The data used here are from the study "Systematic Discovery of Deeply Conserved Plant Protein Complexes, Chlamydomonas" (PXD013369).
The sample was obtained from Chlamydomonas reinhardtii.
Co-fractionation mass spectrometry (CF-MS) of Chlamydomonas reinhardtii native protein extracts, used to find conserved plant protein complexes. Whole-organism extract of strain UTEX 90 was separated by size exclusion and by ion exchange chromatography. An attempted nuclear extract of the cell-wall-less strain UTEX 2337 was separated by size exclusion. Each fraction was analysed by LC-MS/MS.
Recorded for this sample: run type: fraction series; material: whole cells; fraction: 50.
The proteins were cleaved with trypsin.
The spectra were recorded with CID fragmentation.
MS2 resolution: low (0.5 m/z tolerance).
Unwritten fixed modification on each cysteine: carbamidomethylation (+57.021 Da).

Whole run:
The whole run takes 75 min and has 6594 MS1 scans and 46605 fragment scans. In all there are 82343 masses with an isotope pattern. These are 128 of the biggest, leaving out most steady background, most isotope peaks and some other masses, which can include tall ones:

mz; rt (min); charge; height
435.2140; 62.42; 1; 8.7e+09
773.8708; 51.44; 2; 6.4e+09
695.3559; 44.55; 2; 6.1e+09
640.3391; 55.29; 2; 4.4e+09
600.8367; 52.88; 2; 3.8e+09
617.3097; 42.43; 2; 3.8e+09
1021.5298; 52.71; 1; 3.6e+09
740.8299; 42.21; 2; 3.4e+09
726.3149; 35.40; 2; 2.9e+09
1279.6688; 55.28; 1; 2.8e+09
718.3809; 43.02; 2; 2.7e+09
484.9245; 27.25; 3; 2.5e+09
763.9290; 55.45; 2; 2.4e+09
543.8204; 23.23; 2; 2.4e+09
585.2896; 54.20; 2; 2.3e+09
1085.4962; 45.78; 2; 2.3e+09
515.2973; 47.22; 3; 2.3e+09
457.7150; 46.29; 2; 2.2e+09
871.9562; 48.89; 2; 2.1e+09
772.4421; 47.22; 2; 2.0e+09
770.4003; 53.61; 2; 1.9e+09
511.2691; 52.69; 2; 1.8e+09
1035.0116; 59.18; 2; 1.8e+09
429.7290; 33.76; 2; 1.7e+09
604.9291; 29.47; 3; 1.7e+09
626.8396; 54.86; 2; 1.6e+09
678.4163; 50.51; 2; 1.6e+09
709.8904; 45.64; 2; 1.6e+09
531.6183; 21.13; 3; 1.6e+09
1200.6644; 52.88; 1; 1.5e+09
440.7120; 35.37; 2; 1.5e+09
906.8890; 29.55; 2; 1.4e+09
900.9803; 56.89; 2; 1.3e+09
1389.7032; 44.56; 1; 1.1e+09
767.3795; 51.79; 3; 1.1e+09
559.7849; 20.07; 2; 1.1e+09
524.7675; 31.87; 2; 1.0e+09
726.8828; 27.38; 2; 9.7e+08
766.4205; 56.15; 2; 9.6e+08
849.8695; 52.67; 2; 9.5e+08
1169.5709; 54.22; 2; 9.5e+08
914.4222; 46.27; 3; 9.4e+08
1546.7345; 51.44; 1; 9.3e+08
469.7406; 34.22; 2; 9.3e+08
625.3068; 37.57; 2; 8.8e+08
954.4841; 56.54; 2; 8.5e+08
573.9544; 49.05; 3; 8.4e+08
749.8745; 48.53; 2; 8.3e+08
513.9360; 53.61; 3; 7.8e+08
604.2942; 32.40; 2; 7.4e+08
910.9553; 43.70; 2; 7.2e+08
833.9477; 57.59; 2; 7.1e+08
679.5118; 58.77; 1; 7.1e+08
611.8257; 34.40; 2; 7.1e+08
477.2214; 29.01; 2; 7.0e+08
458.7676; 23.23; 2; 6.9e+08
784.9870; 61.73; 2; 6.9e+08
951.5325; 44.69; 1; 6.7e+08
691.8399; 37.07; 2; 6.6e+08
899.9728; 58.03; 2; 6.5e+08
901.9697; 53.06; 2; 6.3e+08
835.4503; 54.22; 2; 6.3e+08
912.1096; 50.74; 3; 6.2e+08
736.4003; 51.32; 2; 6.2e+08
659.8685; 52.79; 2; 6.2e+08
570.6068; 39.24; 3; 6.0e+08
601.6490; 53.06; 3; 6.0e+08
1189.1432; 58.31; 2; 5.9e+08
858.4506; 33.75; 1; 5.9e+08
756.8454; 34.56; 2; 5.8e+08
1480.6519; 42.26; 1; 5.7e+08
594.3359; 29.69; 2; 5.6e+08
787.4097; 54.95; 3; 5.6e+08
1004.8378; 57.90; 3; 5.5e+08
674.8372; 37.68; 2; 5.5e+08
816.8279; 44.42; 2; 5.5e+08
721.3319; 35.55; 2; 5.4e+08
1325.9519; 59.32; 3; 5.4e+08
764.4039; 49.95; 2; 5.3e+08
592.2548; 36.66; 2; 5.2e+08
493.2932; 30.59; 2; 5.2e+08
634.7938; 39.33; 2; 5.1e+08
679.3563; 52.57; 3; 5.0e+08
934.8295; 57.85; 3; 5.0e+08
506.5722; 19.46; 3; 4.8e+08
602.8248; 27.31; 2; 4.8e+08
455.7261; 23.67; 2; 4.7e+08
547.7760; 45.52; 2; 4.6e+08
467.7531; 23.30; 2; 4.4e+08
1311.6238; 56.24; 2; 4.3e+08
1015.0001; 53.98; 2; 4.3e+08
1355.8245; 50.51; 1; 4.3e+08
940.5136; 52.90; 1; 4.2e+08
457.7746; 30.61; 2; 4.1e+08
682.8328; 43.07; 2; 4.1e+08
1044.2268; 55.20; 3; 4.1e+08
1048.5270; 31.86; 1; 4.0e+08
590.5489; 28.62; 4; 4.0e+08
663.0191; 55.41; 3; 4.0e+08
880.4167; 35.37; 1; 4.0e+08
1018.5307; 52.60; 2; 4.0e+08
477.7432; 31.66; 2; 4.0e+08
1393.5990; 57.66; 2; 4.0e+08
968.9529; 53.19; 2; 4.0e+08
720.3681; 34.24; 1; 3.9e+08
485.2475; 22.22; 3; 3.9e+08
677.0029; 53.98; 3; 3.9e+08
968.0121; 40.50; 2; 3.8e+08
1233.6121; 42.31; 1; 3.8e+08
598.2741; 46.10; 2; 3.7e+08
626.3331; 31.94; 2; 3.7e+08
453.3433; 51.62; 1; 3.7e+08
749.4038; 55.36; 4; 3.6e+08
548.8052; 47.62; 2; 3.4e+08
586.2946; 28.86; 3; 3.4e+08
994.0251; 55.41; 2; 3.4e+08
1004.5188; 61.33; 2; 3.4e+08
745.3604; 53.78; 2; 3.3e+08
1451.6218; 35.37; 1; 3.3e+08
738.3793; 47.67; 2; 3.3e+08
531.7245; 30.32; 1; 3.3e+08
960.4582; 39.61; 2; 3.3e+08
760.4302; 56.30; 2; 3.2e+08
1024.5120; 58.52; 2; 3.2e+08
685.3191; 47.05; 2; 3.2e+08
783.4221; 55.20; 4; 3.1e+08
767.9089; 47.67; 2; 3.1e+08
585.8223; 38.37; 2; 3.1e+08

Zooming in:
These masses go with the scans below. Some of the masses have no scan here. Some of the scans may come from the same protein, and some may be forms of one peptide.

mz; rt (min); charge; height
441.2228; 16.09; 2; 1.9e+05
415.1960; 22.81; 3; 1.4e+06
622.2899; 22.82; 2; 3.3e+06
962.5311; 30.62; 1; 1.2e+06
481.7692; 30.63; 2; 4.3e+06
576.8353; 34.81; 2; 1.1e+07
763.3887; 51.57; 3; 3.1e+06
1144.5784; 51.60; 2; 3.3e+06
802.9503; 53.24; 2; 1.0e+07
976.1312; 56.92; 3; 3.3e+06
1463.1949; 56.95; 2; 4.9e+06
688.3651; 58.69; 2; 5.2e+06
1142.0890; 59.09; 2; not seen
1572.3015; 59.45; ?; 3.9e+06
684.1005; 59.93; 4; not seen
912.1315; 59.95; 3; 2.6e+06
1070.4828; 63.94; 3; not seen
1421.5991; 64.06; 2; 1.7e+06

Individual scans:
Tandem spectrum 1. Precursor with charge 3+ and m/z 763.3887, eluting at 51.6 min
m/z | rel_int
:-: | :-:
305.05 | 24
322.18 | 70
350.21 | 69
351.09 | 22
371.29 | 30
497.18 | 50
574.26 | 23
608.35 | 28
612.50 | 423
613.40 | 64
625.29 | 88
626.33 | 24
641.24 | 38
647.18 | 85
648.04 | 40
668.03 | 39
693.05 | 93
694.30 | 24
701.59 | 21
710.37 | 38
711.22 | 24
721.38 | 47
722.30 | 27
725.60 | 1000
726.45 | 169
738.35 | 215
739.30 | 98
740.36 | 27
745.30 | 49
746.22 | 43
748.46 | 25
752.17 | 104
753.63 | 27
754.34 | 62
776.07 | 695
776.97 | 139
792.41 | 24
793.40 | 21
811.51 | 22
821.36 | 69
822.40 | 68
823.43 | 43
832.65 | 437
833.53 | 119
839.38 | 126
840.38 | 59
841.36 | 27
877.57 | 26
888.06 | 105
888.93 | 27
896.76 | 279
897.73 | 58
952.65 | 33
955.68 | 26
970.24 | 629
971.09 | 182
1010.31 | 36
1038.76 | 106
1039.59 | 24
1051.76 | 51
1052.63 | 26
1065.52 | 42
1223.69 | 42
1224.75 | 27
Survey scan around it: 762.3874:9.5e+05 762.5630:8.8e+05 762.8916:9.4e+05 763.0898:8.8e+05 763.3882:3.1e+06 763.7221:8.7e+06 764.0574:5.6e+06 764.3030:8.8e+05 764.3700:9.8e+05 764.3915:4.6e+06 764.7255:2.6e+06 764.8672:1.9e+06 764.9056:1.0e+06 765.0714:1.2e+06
Call: WYFQITPEPPQSEWKPVR
Match probability: 0.90
Protein: Zinc finger ZPR1-type domain-containing protein (CHLRE_08g372850v5, A8JEV7)
Marked peaks:
725.60,y(12) 2+
776.07,y(13) 2+
970.24,y(16) 2+
832.65,y(14) 2+
612.50,y(10) 2+
896.76,y(15) 2+
738.35,b(5)
839.38,b(6)
739.30,b(5) isotope
625.29,b(4)
647.18,y(16) 3+
322.18,a(2)
821.36,b(6)-H2O
350.21,b(2)
840.38,b(6) isotope
1051.76,y(17) 2+
497.18,b(3)
721.38,b(5)-NH3
1223.69,y(10)
1065.52,b(8)
371.29,y(3)
722.30,b(5)-NH3 isotope
1224.75,y(10) isotope
694.30,b(11) 2+
626.33,b(4) isotope
351.09,b(2) isotope

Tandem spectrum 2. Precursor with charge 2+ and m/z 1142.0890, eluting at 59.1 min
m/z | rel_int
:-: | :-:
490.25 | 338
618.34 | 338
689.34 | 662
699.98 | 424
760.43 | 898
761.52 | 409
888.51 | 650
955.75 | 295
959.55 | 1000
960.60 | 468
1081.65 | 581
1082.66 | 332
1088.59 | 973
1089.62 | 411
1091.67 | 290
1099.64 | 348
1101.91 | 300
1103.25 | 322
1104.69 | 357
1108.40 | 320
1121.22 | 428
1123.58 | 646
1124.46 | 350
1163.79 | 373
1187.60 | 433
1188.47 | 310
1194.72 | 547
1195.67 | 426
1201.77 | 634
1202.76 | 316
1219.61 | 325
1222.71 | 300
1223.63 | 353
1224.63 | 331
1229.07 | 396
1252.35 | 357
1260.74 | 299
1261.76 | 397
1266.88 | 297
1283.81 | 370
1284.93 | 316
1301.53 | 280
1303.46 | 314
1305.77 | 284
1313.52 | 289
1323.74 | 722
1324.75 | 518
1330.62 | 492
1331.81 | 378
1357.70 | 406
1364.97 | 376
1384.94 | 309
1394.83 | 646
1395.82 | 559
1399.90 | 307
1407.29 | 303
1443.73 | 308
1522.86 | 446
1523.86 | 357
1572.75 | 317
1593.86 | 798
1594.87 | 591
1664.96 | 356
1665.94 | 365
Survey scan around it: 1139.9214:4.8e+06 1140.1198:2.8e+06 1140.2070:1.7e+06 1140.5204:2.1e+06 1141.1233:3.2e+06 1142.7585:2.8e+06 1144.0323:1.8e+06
Call: AAIQAALAELELEAQAAQDAER picked at isotope +1
Match probability: 0.99
Protein: VHS domain-containing protein (CHLRE_06g292000v5, A0A2K3DQG7)
Marked peaks:
959.55,y(9)
1088.59,y(10)
760.43,y(7)
1593.86,b(16)
1323.74,b(13)
689.34,y(6)
888.51,y(8)
1394.83,b(14)
1201.77,y(11)
1594.87,b(16) isotope
1081.65,b(11)
1395.82,b(14) isotope
1194.72,b(12)
1324.75,b(13) isotope
1330.62,y(12)
960.60,y(9) isotope
1522.86,b(15)
1195.67,b(12) isotope
1089.62,y(10) isotope
761.52,y(7) isotope
1331.81,y(12) isotope
1665.94,b(17) isotope
1523.86,b(15) isotope
1664.96,b(17)
490.25,y(4)
618.34,y(5)
1082.66,b(11) isotope
1572.75,y(14)
1202.76,y(11) isotope
1443.73,y(13)
1313.52,y(12)-NH3
1305.77,b(13)-H2O

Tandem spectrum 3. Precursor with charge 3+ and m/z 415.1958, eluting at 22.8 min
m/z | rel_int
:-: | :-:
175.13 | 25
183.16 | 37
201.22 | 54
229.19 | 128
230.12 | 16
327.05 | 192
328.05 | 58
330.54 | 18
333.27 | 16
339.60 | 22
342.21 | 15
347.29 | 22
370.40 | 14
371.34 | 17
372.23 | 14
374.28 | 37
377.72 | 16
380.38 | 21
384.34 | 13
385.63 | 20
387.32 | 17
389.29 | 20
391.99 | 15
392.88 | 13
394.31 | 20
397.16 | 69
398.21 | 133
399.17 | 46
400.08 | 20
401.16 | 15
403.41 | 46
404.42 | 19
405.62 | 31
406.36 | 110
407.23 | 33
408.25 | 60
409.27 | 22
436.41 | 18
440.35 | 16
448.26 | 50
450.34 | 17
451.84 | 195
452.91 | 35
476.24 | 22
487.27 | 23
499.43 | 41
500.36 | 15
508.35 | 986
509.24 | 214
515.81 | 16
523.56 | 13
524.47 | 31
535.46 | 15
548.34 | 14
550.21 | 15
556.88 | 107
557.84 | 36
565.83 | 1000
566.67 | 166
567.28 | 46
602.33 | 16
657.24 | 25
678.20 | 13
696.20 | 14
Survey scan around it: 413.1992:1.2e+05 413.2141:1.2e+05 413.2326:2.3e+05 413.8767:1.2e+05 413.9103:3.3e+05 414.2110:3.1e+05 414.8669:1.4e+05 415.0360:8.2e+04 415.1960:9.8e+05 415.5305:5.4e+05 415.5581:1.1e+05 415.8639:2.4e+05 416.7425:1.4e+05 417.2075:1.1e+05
Call: IDLSHQEMDR
Match probability: 0.99
Protein: Zinc finger ZPR1-type domain-containing protein (CHLRE_08g372850v5, A8JEV7)
Marked peaks:
565.83,y(9) 2+
508.35,y(8) 2+
451.84,y(7) 2+
229.19,b(2)
556.88,y(9)-H2O 2+
408.25,y(6) 2+
201.22,a(2)
175.13,y(1)

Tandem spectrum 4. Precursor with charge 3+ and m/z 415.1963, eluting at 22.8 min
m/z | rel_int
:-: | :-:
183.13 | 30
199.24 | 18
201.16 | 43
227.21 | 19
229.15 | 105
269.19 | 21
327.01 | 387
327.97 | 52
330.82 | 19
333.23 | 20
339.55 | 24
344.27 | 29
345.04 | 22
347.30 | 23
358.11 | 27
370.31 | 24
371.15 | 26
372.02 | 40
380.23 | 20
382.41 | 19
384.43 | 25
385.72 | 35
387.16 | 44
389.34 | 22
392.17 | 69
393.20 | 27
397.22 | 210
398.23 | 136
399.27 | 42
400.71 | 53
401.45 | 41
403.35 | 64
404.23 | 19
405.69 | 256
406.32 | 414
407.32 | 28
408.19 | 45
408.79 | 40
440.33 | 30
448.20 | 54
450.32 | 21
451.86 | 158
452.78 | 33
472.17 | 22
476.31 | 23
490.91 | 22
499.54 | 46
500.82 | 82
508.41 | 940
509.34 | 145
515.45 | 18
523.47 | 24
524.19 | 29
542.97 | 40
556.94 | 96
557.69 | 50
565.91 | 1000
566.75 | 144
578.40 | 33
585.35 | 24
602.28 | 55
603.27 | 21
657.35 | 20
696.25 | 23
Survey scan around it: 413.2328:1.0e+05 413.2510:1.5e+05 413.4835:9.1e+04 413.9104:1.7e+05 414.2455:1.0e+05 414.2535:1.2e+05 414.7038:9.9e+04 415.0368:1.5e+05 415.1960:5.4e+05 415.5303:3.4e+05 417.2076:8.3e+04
The same precursor as scan 3 and at about the same time. The peaks in common include that scan's b(2), y(7) 2+, y(8) 2+ and y(9) 2+.
Call: IDLSHQEMDR
Match probability: 0.80
Protein: Zinc finger ZPR1-type domain-containing protein (CHLRE_08g372850v5, A8JEV7), if the peptide is right
Marked peaks:
565.91,y(9) 2+
508.41,y(8) 2+
451.86,y(7) 2+
229.15,b(2)
556.94,y(9)-H2O 2+
201.16,a(2)

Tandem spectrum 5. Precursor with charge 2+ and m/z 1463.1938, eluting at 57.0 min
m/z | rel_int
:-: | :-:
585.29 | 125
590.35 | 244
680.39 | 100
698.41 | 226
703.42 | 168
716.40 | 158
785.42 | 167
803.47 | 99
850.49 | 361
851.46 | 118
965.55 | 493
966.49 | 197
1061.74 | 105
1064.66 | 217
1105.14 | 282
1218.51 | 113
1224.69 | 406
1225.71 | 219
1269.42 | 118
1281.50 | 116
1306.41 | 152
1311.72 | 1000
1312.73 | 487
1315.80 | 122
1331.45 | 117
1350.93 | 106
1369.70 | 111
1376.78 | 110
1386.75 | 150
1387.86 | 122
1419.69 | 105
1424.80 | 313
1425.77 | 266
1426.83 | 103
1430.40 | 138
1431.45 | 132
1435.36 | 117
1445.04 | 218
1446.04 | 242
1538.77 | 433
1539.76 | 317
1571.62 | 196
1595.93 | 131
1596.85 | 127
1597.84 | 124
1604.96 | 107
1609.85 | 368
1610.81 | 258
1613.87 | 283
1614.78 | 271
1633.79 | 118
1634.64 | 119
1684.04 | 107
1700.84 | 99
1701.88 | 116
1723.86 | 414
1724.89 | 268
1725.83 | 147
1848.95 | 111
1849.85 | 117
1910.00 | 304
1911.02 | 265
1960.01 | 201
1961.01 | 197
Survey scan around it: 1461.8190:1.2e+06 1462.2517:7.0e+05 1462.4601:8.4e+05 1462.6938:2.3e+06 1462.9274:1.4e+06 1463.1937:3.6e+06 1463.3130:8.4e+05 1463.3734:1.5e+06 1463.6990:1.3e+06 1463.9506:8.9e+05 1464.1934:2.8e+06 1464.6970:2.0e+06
Call: ATSETLISPDWNANLSCVDFINSDVR picked at isotope +1
Match probability: 0.99
Protein: VHS domain-containing protein (CHLRE_06g292000v5, A0A2K3DQG7)
Marked peaks:
1311.72,y(11)
965.55,y(8)
1312.73,y(11) isotope
1538.77,y(13)
1723.86,y(15)
1224.69,y(10)
1609.85,y(14)
850.49,y(7)
1539.76,y(13) isotope
1424.80,y(12)
1910.00,y(16)
1613.87,b(15)
1105.14,y(19) 2+
1614.78,b(15) isotope
1724.89,y(15) isotope
1425.77,y(12) isotope
1911.02,y(16) isotope
1610.81,y(14) isotope
590.35,y(5)
698.41,b(7)-H2O
1225.71,y(10) isotope
1064.66,y(9)
1960.01,b(18)
1961.01,b(18) isotope
966.49,y(8) isotope
703.42,y(6)
785.42,b(8)-H2O
716.40,b(7)
1386.75,b(13)
1595.93,b(15)-H2O
585.29,b(6)-H2O
1387.86,b(13) isotope
1315.80,b(12)
851.46,y(7) isotope
1701.88,b(16) isotope
1369.70,b(13)-NH3
1376.78,y(24) 2+
1061.74,y(18) 2+
803.47,b(8)
1700.84,b(16)

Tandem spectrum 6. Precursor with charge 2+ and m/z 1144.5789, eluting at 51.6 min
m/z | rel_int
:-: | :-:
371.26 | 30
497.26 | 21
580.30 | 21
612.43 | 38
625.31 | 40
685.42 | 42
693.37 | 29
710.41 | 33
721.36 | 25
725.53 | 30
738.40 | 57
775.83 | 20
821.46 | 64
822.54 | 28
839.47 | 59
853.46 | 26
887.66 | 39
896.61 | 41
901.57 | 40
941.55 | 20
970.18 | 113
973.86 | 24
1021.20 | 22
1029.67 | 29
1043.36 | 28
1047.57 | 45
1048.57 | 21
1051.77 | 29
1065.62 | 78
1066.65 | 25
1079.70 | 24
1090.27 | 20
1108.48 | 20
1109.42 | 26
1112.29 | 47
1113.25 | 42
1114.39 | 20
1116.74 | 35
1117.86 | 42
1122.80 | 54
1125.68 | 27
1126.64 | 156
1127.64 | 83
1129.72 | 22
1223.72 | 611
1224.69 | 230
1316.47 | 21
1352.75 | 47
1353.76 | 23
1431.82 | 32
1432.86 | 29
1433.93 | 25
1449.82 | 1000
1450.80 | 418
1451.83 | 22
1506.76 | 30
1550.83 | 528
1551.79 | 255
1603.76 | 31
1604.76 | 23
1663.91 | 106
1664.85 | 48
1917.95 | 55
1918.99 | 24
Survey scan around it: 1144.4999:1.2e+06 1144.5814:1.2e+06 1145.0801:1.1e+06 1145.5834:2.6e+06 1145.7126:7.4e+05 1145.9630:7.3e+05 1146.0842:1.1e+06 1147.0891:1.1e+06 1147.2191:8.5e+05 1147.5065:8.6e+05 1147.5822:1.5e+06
Same neutral mass as scan 1, at another charge and at about the same time. Shared peaks include that scan's b(8), y(3), y(10), y(10) 2+, y(12) 2+, y(15) 2+, y(16) 2+ and y(17) 2+.
Call: WYFQITPEPPQSEWKPVR
Match probability: 0.99
Protein: Zinc finger ZPR1-type domain-containing protein (CHLRE_08g372850v5, A8JEV7)
Marked peaks:
1449.82,y(12)
1223.72,y(10)
1550.83,y(13)
1450.80,y(12) isotope
1551.79,y(13) isotope
1224.69,y(10) isotope
1126.64,y(9)
970.18,y(16) 2+
1663.91,y(14)
1127.64,y(9) isotope
1065.62,b(8)
821.46,b(6)-H2O
839.47,b(6)
738.40,b(5)
1917.95,b(15)
1664.85,y(14) isotope
1352.75,y(11)
1047.57,b(8)-H2O
685.42,y(5)
896.61,y(15) 2+
901.57,y(7)
625.31,b(4)
612.43,y(10) 2+
710.41,a(5)
1431.82,y(12)-H2O
1603.76,b(13)
725.53,y(12) 2+
371.26,y(3)
1029.67,y(8)
1051.77,y(17) 2+
721.36,b(5)-NH3
1066.65,b(8) isotope
1918.99,b(15) isotope
1604.76,b(13) isotope
1353.76,y(11) isotope
497.26,b(3)

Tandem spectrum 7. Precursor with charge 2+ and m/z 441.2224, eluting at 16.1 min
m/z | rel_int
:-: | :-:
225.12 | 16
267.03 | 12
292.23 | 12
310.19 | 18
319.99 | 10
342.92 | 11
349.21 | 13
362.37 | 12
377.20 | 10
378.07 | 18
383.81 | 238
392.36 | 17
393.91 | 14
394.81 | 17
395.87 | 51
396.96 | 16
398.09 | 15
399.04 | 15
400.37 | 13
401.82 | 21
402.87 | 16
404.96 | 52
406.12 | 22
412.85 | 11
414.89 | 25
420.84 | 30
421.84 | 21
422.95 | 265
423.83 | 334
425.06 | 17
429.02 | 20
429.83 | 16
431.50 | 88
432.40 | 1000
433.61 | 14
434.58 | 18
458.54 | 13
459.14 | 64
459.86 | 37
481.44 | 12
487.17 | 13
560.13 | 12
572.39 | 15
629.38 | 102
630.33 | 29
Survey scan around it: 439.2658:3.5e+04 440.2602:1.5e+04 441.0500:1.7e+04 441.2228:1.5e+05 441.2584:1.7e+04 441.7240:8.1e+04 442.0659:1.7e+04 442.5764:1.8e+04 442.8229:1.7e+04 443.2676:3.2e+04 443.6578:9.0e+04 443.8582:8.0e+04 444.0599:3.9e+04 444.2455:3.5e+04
Call: none found

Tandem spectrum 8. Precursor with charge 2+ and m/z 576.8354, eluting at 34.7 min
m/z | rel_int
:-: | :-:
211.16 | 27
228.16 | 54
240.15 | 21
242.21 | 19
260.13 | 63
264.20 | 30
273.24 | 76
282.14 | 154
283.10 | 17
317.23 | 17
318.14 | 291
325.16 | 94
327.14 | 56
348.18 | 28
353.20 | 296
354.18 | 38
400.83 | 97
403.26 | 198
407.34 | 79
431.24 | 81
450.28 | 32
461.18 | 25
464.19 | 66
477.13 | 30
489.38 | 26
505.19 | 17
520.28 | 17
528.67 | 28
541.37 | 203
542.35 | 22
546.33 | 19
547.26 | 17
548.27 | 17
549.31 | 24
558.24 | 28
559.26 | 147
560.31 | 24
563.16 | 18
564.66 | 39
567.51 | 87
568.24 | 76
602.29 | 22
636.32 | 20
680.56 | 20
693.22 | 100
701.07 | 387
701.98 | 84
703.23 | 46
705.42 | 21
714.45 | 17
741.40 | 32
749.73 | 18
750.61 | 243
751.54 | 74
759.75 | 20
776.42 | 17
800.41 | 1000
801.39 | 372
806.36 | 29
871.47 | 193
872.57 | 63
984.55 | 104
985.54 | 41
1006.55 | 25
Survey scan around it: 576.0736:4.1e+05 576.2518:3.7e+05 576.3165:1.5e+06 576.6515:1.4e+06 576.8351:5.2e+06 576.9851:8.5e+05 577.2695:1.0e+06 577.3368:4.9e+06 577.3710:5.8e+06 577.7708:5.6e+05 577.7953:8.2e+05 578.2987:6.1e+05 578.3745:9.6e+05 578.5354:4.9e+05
Call: APLAPGSLEAVK
Match probability: 0.99
Protein: Zinc finger ZPR1-type domain-containing protein (CHLRE_08g372850v5, A8JEV7)
Marked peaks:
800.41,y(8)
801.39,y(8) isotope
353.20,b(4)
541.37,y(11) 2+ or y(5)-H2O
871.47,y(9)
282.14,b(3)
559.26,y(5)
984.55,y(10)
400.83,y(8) 2+
325.16,a(4)
872.57,y(9) isotope
228.16,y(2)-H2O
985.54,y(10) isotope
354.18,b(4) isotope
450.28,b(5)
264.20,b(3)-H2O
489.38,b(6)-H2O
1006.55,b(11)
560.31,y(5) isotope
317.23,y(3)

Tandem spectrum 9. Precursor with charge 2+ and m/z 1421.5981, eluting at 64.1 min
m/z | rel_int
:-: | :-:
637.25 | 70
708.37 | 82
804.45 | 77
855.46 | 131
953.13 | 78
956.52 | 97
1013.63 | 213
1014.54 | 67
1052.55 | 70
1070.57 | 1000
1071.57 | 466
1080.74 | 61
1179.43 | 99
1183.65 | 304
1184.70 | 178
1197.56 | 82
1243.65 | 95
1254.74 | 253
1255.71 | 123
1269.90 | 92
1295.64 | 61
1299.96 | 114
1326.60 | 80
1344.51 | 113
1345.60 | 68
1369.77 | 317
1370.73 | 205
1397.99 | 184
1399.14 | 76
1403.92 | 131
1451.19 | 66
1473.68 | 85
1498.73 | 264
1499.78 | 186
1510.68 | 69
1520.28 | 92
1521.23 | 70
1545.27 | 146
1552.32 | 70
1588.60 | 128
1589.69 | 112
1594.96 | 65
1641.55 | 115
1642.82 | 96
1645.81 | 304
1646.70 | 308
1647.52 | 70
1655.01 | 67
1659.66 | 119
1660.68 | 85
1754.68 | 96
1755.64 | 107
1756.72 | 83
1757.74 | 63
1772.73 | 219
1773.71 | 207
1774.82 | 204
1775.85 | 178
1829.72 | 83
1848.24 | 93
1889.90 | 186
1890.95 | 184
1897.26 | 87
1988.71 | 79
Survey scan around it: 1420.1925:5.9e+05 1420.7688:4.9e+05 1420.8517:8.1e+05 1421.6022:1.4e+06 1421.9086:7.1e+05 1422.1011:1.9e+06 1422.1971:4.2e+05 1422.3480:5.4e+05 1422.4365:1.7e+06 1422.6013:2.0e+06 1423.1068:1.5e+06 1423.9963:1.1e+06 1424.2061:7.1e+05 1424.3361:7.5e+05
Call: EDLGYEDMDEFEDALGGTFADFLDK
Match probability: 0.99
Protein: Zinc finger ZPR1-type domain-containing protein (CHLRE_08g372850v5, A8JEV7)
Marked peaks:
1070.57,y(10)
1071.57,y(10) isotope
1369.77,y(13)
1646.70,y(15) isotope
1183.65,y(11)
1645.81,y(15)
1498.73,y(14)
1254.74,y(12)
1772.73,b(15)
1013.63,y(9)
1773.71,b(15) isotope
1370.73,y(13) isotope
1774.82,y(16)
1499.78,y(14) isotope
1889.90,y(17)
1890.95,y(17) isotope
1775.85,y(16) isotope
1184.70,y(11) isotope
855.46,y(7)
1588.60,b(13)
1255.71,y(12) isotope
1659.66,b(14)
1641.55,b(14)-H2O
1299.96,y(23) 2+
1344.51,b(11)
1589.69,b(13) isotope
1755.64,b(15)-H2O isotope
1179.43,b(10)-H2O
956.52,y(8)
1754.68,b(15)-H2O
1660.68,b(14) isotope
1473.68,b(12)
1829.72,b(16)
1197.56,b(10)
708.37,y(6)
1326.60,b(11)-H2O
804.45,b(7)-H2O
1052.55,y(10)-H2O
637.25,y(5)
1345.60,b(11) isotope
1014.54,y(9) isotope

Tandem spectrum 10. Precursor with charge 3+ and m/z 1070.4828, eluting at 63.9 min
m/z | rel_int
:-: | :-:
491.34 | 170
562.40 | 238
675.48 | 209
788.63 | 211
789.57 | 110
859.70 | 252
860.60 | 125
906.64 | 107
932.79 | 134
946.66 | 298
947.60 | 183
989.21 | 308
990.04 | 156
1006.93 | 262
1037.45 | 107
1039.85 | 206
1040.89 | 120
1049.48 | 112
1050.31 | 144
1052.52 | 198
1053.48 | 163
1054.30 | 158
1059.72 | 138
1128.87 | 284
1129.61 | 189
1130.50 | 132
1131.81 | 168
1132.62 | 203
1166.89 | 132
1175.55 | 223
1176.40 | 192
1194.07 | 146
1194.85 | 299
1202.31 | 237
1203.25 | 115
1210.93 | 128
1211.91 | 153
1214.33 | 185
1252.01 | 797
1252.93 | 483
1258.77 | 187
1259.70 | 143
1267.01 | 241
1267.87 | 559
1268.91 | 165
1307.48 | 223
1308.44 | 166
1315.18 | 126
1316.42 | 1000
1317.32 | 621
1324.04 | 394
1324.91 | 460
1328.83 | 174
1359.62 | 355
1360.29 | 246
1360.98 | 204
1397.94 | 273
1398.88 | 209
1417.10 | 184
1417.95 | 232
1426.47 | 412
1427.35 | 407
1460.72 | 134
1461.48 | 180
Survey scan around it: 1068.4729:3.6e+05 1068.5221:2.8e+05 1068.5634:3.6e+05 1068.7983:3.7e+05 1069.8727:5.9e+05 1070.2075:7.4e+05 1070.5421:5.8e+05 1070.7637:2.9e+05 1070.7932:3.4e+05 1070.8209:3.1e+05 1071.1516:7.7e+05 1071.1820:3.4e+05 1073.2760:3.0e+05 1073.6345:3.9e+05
Call: EDLGYEDMDEFEDALGGTFADFLDKLPR picked at isotope +1
Match probability: 0.85
Protein: Zinc finger ZPR1-type domain-containing protein (CHLRE_08g372850v5, A8JEV7)
Marked peaks:
1316.42,y(23) 2+
1252.01,y(22) 2+
1426.47,y(25) 2+
989.21,y(26) 3+
1128.87,y(20) 2+
1397.94,y(24) 2+
1006.93,y(18) 2+
1194.07,y(21) 2+
1050.31,b(9)-H2O

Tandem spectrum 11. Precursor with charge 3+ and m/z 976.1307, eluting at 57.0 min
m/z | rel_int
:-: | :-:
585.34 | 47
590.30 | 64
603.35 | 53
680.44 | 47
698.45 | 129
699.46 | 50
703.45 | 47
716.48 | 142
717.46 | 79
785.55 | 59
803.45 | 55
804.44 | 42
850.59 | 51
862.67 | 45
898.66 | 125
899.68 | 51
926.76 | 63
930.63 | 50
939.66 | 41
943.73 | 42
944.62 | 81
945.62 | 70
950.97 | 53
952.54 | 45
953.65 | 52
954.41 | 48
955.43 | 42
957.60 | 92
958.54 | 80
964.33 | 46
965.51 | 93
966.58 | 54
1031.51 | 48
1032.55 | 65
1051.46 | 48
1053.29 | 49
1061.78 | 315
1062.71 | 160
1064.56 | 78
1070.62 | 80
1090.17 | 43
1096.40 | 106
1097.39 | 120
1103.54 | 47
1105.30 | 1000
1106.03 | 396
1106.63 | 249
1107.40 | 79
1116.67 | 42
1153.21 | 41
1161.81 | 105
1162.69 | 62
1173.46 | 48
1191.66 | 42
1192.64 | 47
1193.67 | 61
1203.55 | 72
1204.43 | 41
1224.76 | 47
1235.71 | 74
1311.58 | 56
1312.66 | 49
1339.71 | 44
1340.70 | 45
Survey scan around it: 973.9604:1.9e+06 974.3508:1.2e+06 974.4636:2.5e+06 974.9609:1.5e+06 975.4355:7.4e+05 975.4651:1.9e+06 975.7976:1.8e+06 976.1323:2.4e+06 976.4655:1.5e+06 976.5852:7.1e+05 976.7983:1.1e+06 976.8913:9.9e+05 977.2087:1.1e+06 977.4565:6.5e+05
Call: ATSETLISPDWNANLSCVDFINSDVR picked at isotope +2
Match probability: 0.90
Protein: VHS domain-containing protein (CHLRE_06g292000v5, A0A2K3DQG7)
Marked peaks:
1105.30,y(19) 2+
1061.78,y(18) 2+
716.48,b(7)
698.45,b(7)-H2O
1096.40,y(19)-H2O 2+ or y(19)-NH3 2+
1161.81,y(20) 2+
965.51,y(8)
717.46,b(7) isotope
1064.56,y(9)
590.30,y(5)
1311.58,y(11)
803.45,b(8)
966.58,y(8) isotope
603.35,b(6)
850.59,y(7)
699.46,b(7)-H2O isotope
1312.66,y(11) isotope
703.45,y(6)
585.34,b(6)-H2O

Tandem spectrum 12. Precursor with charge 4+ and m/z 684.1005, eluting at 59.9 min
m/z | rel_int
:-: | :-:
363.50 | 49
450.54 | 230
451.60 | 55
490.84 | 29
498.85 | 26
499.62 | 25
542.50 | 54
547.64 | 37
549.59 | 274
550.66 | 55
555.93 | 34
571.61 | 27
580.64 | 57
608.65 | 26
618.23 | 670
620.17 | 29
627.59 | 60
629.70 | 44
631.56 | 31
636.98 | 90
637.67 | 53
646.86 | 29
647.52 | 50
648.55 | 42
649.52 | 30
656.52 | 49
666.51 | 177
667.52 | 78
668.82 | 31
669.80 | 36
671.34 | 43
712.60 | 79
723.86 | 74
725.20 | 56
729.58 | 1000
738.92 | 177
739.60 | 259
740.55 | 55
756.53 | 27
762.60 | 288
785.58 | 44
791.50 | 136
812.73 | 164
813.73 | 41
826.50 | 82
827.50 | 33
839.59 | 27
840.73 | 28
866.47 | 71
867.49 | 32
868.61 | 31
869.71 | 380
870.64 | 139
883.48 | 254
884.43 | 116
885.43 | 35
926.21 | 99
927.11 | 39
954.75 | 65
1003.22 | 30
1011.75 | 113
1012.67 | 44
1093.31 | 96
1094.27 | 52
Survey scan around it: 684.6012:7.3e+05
Call: HIDSIYNHIAQAIFNLGNYVSSTR
Match probability: 0.99
Protein: Zinc finger ZPR1-type domain-containing protein (CHLRE_08g372850v5, A8JEV7)
Marked peaks:
729.58,b(6)
869.71,b(15) 2+
549.59,y(5)
883.48,y(8)
450.54,y(4)
738.92,b(13) 2+
812.73,b(14) 2+
791.50,b(21) 3+
884.43,y(8) isotope
1011.75,b(18) 2+
926.21,b(16) 2+
1093.31,b(19) 2+
636.98,b(17) 3+
826.50,y(7) or b(7)-NH3
954.75,b(17) 2+
550.66,y(5) isotope
451.60,y(4) isotope
363.50,y(3)

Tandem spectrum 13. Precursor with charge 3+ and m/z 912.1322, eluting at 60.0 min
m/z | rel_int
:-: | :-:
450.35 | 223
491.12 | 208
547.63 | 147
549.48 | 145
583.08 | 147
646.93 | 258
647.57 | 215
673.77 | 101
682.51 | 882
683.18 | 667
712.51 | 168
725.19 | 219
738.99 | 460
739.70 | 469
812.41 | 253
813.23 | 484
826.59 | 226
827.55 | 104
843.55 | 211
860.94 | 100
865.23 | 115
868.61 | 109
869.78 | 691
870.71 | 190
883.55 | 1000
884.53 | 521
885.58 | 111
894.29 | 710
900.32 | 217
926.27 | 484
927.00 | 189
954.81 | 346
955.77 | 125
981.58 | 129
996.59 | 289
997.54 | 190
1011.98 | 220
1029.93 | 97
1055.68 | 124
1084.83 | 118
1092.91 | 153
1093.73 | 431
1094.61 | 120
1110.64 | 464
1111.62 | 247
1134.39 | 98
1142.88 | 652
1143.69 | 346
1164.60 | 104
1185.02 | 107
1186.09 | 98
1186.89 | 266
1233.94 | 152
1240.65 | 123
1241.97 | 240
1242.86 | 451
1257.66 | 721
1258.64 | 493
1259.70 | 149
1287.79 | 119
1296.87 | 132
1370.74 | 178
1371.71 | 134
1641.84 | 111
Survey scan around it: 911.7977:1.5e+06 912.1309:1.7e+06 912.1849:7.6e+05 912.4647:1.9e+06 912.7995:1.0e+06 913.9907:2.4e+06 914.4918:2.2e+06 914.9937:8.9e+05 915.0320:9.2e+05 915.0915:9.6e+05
Call: HIDSIYNHIAQAIFNLGNYVSSTR picked at isotope +1
Match probability: 0.90
Protein: Zinc finger ZPR1-type domain-containing protein (CHLRE_08g372850v5, A8JEV7)
Marked peaks:
883.55,y(8)
682.51,b(12) 2+
1257.66,y(11)
869.78,b(15) 2+
1142.88,b(20) 2+
884.53,y(8) isotope
1258.64,y(11) isotope
926.27,b(16) 2+
1110.64,y(10)
738.99,b(13) 2+
954.81,b(17) 2+
996.59,y(9)
646.93,b(11) 2+
1111.62,y(10) isotope
826.59,y(7)
450.35,y(4)
1011.98,b(18) 2+
843.55,b(7)
491.12,b(8) 2+
997.54,y(9) isotope
1370.74,y(12)
712.51,y(6)
583.08,b(10) 2+
547.63,b(9) 2+
549.48,y(5)
1371.71,y(12) isotope
1240.65,y(11)-NH3
1084.83,y(19) 2+
868.61,y(16)-H2O 2+
1185.02,y(21) 2+
827.55,y(7) isotope
1164.60,b(10)

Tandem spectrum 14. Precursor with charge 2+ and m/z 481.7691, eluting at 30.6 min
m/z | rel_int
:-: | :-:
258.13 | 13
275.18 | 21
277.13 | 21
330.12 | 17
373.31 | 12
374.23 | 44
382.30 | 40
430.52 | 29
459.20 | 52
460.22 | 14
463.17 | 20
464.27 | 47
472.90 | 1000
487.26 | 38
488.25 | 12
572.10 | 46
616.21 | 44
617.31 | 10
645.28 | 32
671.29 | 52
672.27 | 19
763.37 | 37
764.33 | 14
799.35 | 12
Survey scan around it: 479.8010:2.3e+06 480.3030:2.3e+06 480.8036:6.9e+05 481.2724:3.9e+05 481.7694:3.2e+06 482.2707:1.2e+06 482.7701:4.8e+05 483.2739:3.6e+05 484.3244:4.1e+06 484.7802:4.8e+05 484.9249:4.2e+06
Call: QAFELVQK
Match probability: 0.99
Protein: VHS domain-containing protein (CHLRE_06g292000v5, A0A2K3DQG7)
Marked peaks:
472.90,precursor-H2O 2+
671.29,b(6)-NH3
459.20,b(4)-NH3
616.21,y(5)
374.23,y(3)
382.30,y(6) 2+
487.26,y(4)
763.37,y(6)
275.18,y(2)
672.27,b(6)-NH3 isotope
330.12,b(3)-NH3
764.33,y(6) isotope
460.22,b(4)-NH3 isotope
488.25,y(4) isotope
799.35,b(7)-NH3
617.31,y(5) isotope

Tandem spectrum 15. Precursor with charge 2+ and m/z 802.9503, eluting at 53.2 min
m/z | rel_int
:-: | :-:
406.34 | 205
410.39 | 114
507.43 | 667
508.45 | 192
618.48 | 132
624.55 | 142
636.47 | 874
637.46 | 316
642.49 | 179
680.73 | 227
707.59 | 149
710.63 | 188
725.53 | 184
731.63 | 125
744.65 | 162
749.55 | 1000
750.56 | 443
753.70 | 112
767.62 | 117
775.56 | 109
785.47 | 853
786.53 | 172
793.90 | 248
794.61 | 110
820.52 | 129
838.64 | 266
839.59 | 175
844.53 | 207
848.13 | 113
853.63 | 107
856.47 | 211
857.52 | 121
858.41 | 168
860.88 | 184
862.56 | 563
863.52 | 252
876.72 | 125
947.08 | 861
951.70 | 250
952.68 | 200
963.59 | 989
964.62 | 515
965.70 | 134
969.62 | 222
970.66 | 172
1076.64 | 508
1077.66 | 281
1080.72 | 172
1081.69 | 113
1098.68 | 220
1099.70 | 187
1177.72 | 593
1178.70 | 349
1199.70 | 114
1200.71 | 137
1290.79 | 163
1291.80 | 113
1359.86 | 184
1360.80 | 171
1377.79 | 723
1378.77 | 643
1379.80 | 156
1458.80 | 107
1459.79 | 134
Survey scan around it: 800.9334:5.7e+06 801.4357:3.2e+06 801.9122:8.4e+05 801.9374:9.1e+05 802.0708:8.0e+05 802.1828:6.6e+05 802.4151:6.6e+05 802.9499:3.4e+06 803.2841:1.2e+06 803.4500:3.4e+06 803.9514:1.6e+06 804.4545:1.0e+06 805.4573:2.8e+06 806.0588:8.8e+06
Call: VQSLTLTLLETCVK
Match probability: 0.99
Protein: VHS domain-containing protein (CHLRE_06g292000v5, A0A2K3DQG7)
Marked peaks:
749.55,y(6)
963.59,y(8)
636.47,y(5)
1377.79,y(12)
507.43,y(4)
1378.77,y(12) isotope
1177.72,y(10)
862.56,y(7)
964.62,y(8) isotope
1076.64,y(9)
750.56,y(6) isotope
1178.70,y(10) isotope
637.46,y(5) isotope
1077.66,y(9) isotope
838.64,b(8)-H2O
863.52,y(7) isotope
951.70,b(9)-H2O
793.90,precursor-H2O 2+
969.62,b(9)
1098.68,b(10)
856.47,b(8)
844.53,y(7)-H2O
406.34,y(3)
508.45,y(4) isotope
1099.70,b(10) isotope
725.53,b(7)-H2O
1359.86,b(12) or y(12)-H2O
642.49,b(6)
970.66,b(9) isotope
1080.72,b(10)-H2O
1290.79,y(11)
857.52,b(8) isotope
410.39,b(4)-H2O
1199.70,b(11)
1291.80,y(11) isotope
753.70,y(13) 2+
1458.80,b(13)

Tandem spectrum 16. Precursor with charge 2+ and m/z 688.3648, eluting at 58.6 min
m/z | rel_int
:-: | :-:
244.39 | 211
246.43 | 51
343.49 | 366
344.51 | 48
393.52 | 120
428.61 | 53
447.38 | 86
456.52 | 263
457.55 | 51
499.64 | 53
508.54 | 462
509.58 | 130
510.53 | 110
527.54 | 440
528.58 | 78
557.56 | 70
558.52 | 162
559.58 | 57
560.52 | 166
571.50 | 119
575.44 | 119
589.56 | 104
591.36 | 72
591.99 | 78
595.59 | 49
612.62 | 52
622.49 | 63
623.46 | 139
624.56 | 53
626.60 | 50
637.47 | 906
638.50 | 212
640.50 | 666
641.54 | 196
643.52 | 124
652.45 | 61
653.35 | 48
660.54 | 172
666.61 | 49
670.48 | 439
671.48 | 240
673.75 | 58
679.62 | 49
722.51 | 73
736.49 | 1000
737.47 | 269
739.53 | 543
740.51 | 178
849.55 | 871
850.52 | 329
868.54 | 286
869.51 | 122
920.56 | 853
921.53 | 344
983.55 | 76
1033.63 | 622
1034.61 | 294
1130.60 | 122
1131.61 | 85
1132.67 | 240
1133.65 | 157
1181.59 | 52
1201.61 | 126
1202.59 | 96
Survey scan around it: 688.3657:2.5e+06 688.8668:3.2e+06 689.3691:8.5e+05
Call: DQVLALVEDFAR
Match probability: 0.99
Protein: VHS domain-containing protein (CHLRE_06g292000v5, A0A2K3DQG7)
Marked peaks:
736.49,y(6)
637.47,y(5)
849.55,y(7)
920.56,y(8)
640.50,b(6)
1033.63,y(9)
739.53,b(7)
508.54,y(4)
527.54,b(5)
343.49,b(3)
921.53,y(8) isotope
850.52,y(7) isotope
1034.61,y(9) isotope
868.54,b(8)
737.47,y(6) isotope
456.52,b(4)
1132.67,y(10)
638.50,y(5) isotope
244.39,b(2)
641.54,b(6) isotope
740.51,b(7) isotope
1133.65,y(10) isotope
623.46,b(6)-NH3
509.58,y(4) isotope
1201.61,b(11)
1130.60,b(10)
869.51,b(8) isotope
393.52,y(3)
1202.59,b(11) isotope
1131.61,b(10) isotope
528.58,b(5) isotope
983.55,b(9)
722.51,b(7)-NH3
622.49,b(6)-H2O
624.56,b(6)-NH3 isotope
612.62,a(6)
246.43,y(2)
457.55,b(4) isotope
679.62,precursor-H2O 2+

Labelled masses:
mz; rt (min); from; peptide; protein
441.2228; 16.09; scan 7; unknown; -
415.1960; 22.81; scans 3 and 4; IDLSHQEMDR; Zinc finger ZPR1-type domain-containing protein (A8JEV7)
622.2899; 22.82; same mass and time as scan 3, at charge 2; IDLSHQEMDR; Zinc finger ZPR1-type domain-containing protein (A8JEV7)
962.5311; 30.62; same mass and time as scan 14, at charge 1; QAFELVQK; VHS domain-containing protein (A0A2K3DQG7)
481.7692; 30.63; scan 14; QAFELVQK; VHS domain-containing protein (A0A2K3DQG7)
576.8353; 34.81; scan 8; APLAPGSLEAVK; Zinc finger ZPR1-type domain-containing protein (A8JEV7)
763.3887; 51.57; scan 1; WYFQITPEPPQSEWKPVR; Zinc finger ZPR1-type domain-containing protein (A8JEV7)
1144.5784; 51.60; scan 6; WYFQITPEPPQSEWKPVR; Zinc finger ZPR1-type domain-containing protein (A8JEV7)
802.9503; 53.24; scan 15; VQSLTLTLLETCVK; VHS domain-containing protein (A0A2K3DQG7)
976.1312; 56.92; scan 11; ATSETLISPDWNANLSCVDFINSDVR picked at isotope +2; VHS domain-containing protein (A0A2K3DQG7)
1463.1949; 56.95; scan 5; ATSETLISPDWNANLSCVDFINSDVR picked at isotope +1; VHS domain-containing protein (A0A2K3DQG7)
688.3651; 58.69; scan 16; DQVLALVEDFAR; VHS domain-containing protein (A0A2K3DQG7)
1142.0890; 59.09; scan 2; AAIQAALAELELEAQAAQDAER picked at isotope +1; VHS domain-containing protein (A0A2K3DQG7)
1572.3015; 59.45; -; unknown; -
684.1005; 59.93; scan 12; HIDSIYNHIAQAIFNLGNYVSSTR; Zinc finger ZPR1-type domain-containing protein (A8JEV7)
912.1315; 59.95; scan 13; HIDSIYNHIAQAIFNLGNYVSSTR picked at isotope +1; Zinc finger ZPR1-type domain-containing protein (A8JEV7)
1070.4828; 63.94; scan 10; EDLGYEDMDEFEDALGGTFADFLDKLPR picked at isotope +1; Zinc finger ZPR1-type domain-containing protein (A8JEV7)
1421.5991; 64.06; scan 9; EDLGYEDMDEFEDALGGTFADFLDK; Zinc finger ZPR1-type domain-containing protein (A8JEV7)

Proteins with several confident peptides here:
- Scans 1, 3, 6, 8, 9, 10, 12 and 13: 6 peptides of Zinc finger ZPR1-type domain-containing protein (CHLRE_08g372850v5, A8JEV7). These scans cover residues 2-23, 59-86, 96-113 and 152-175 of its 227 residues. Scan 4 may belong here too.
- Scans 2, 5, 11, 14, 15 and 16: 5 peptides of VHS domain-containing protein (CHLRE_06g292000v5, A0A2K3DQG7). These scans cover residues 31-64, 85-98, 135-146 and 242-263 of its 770 residues.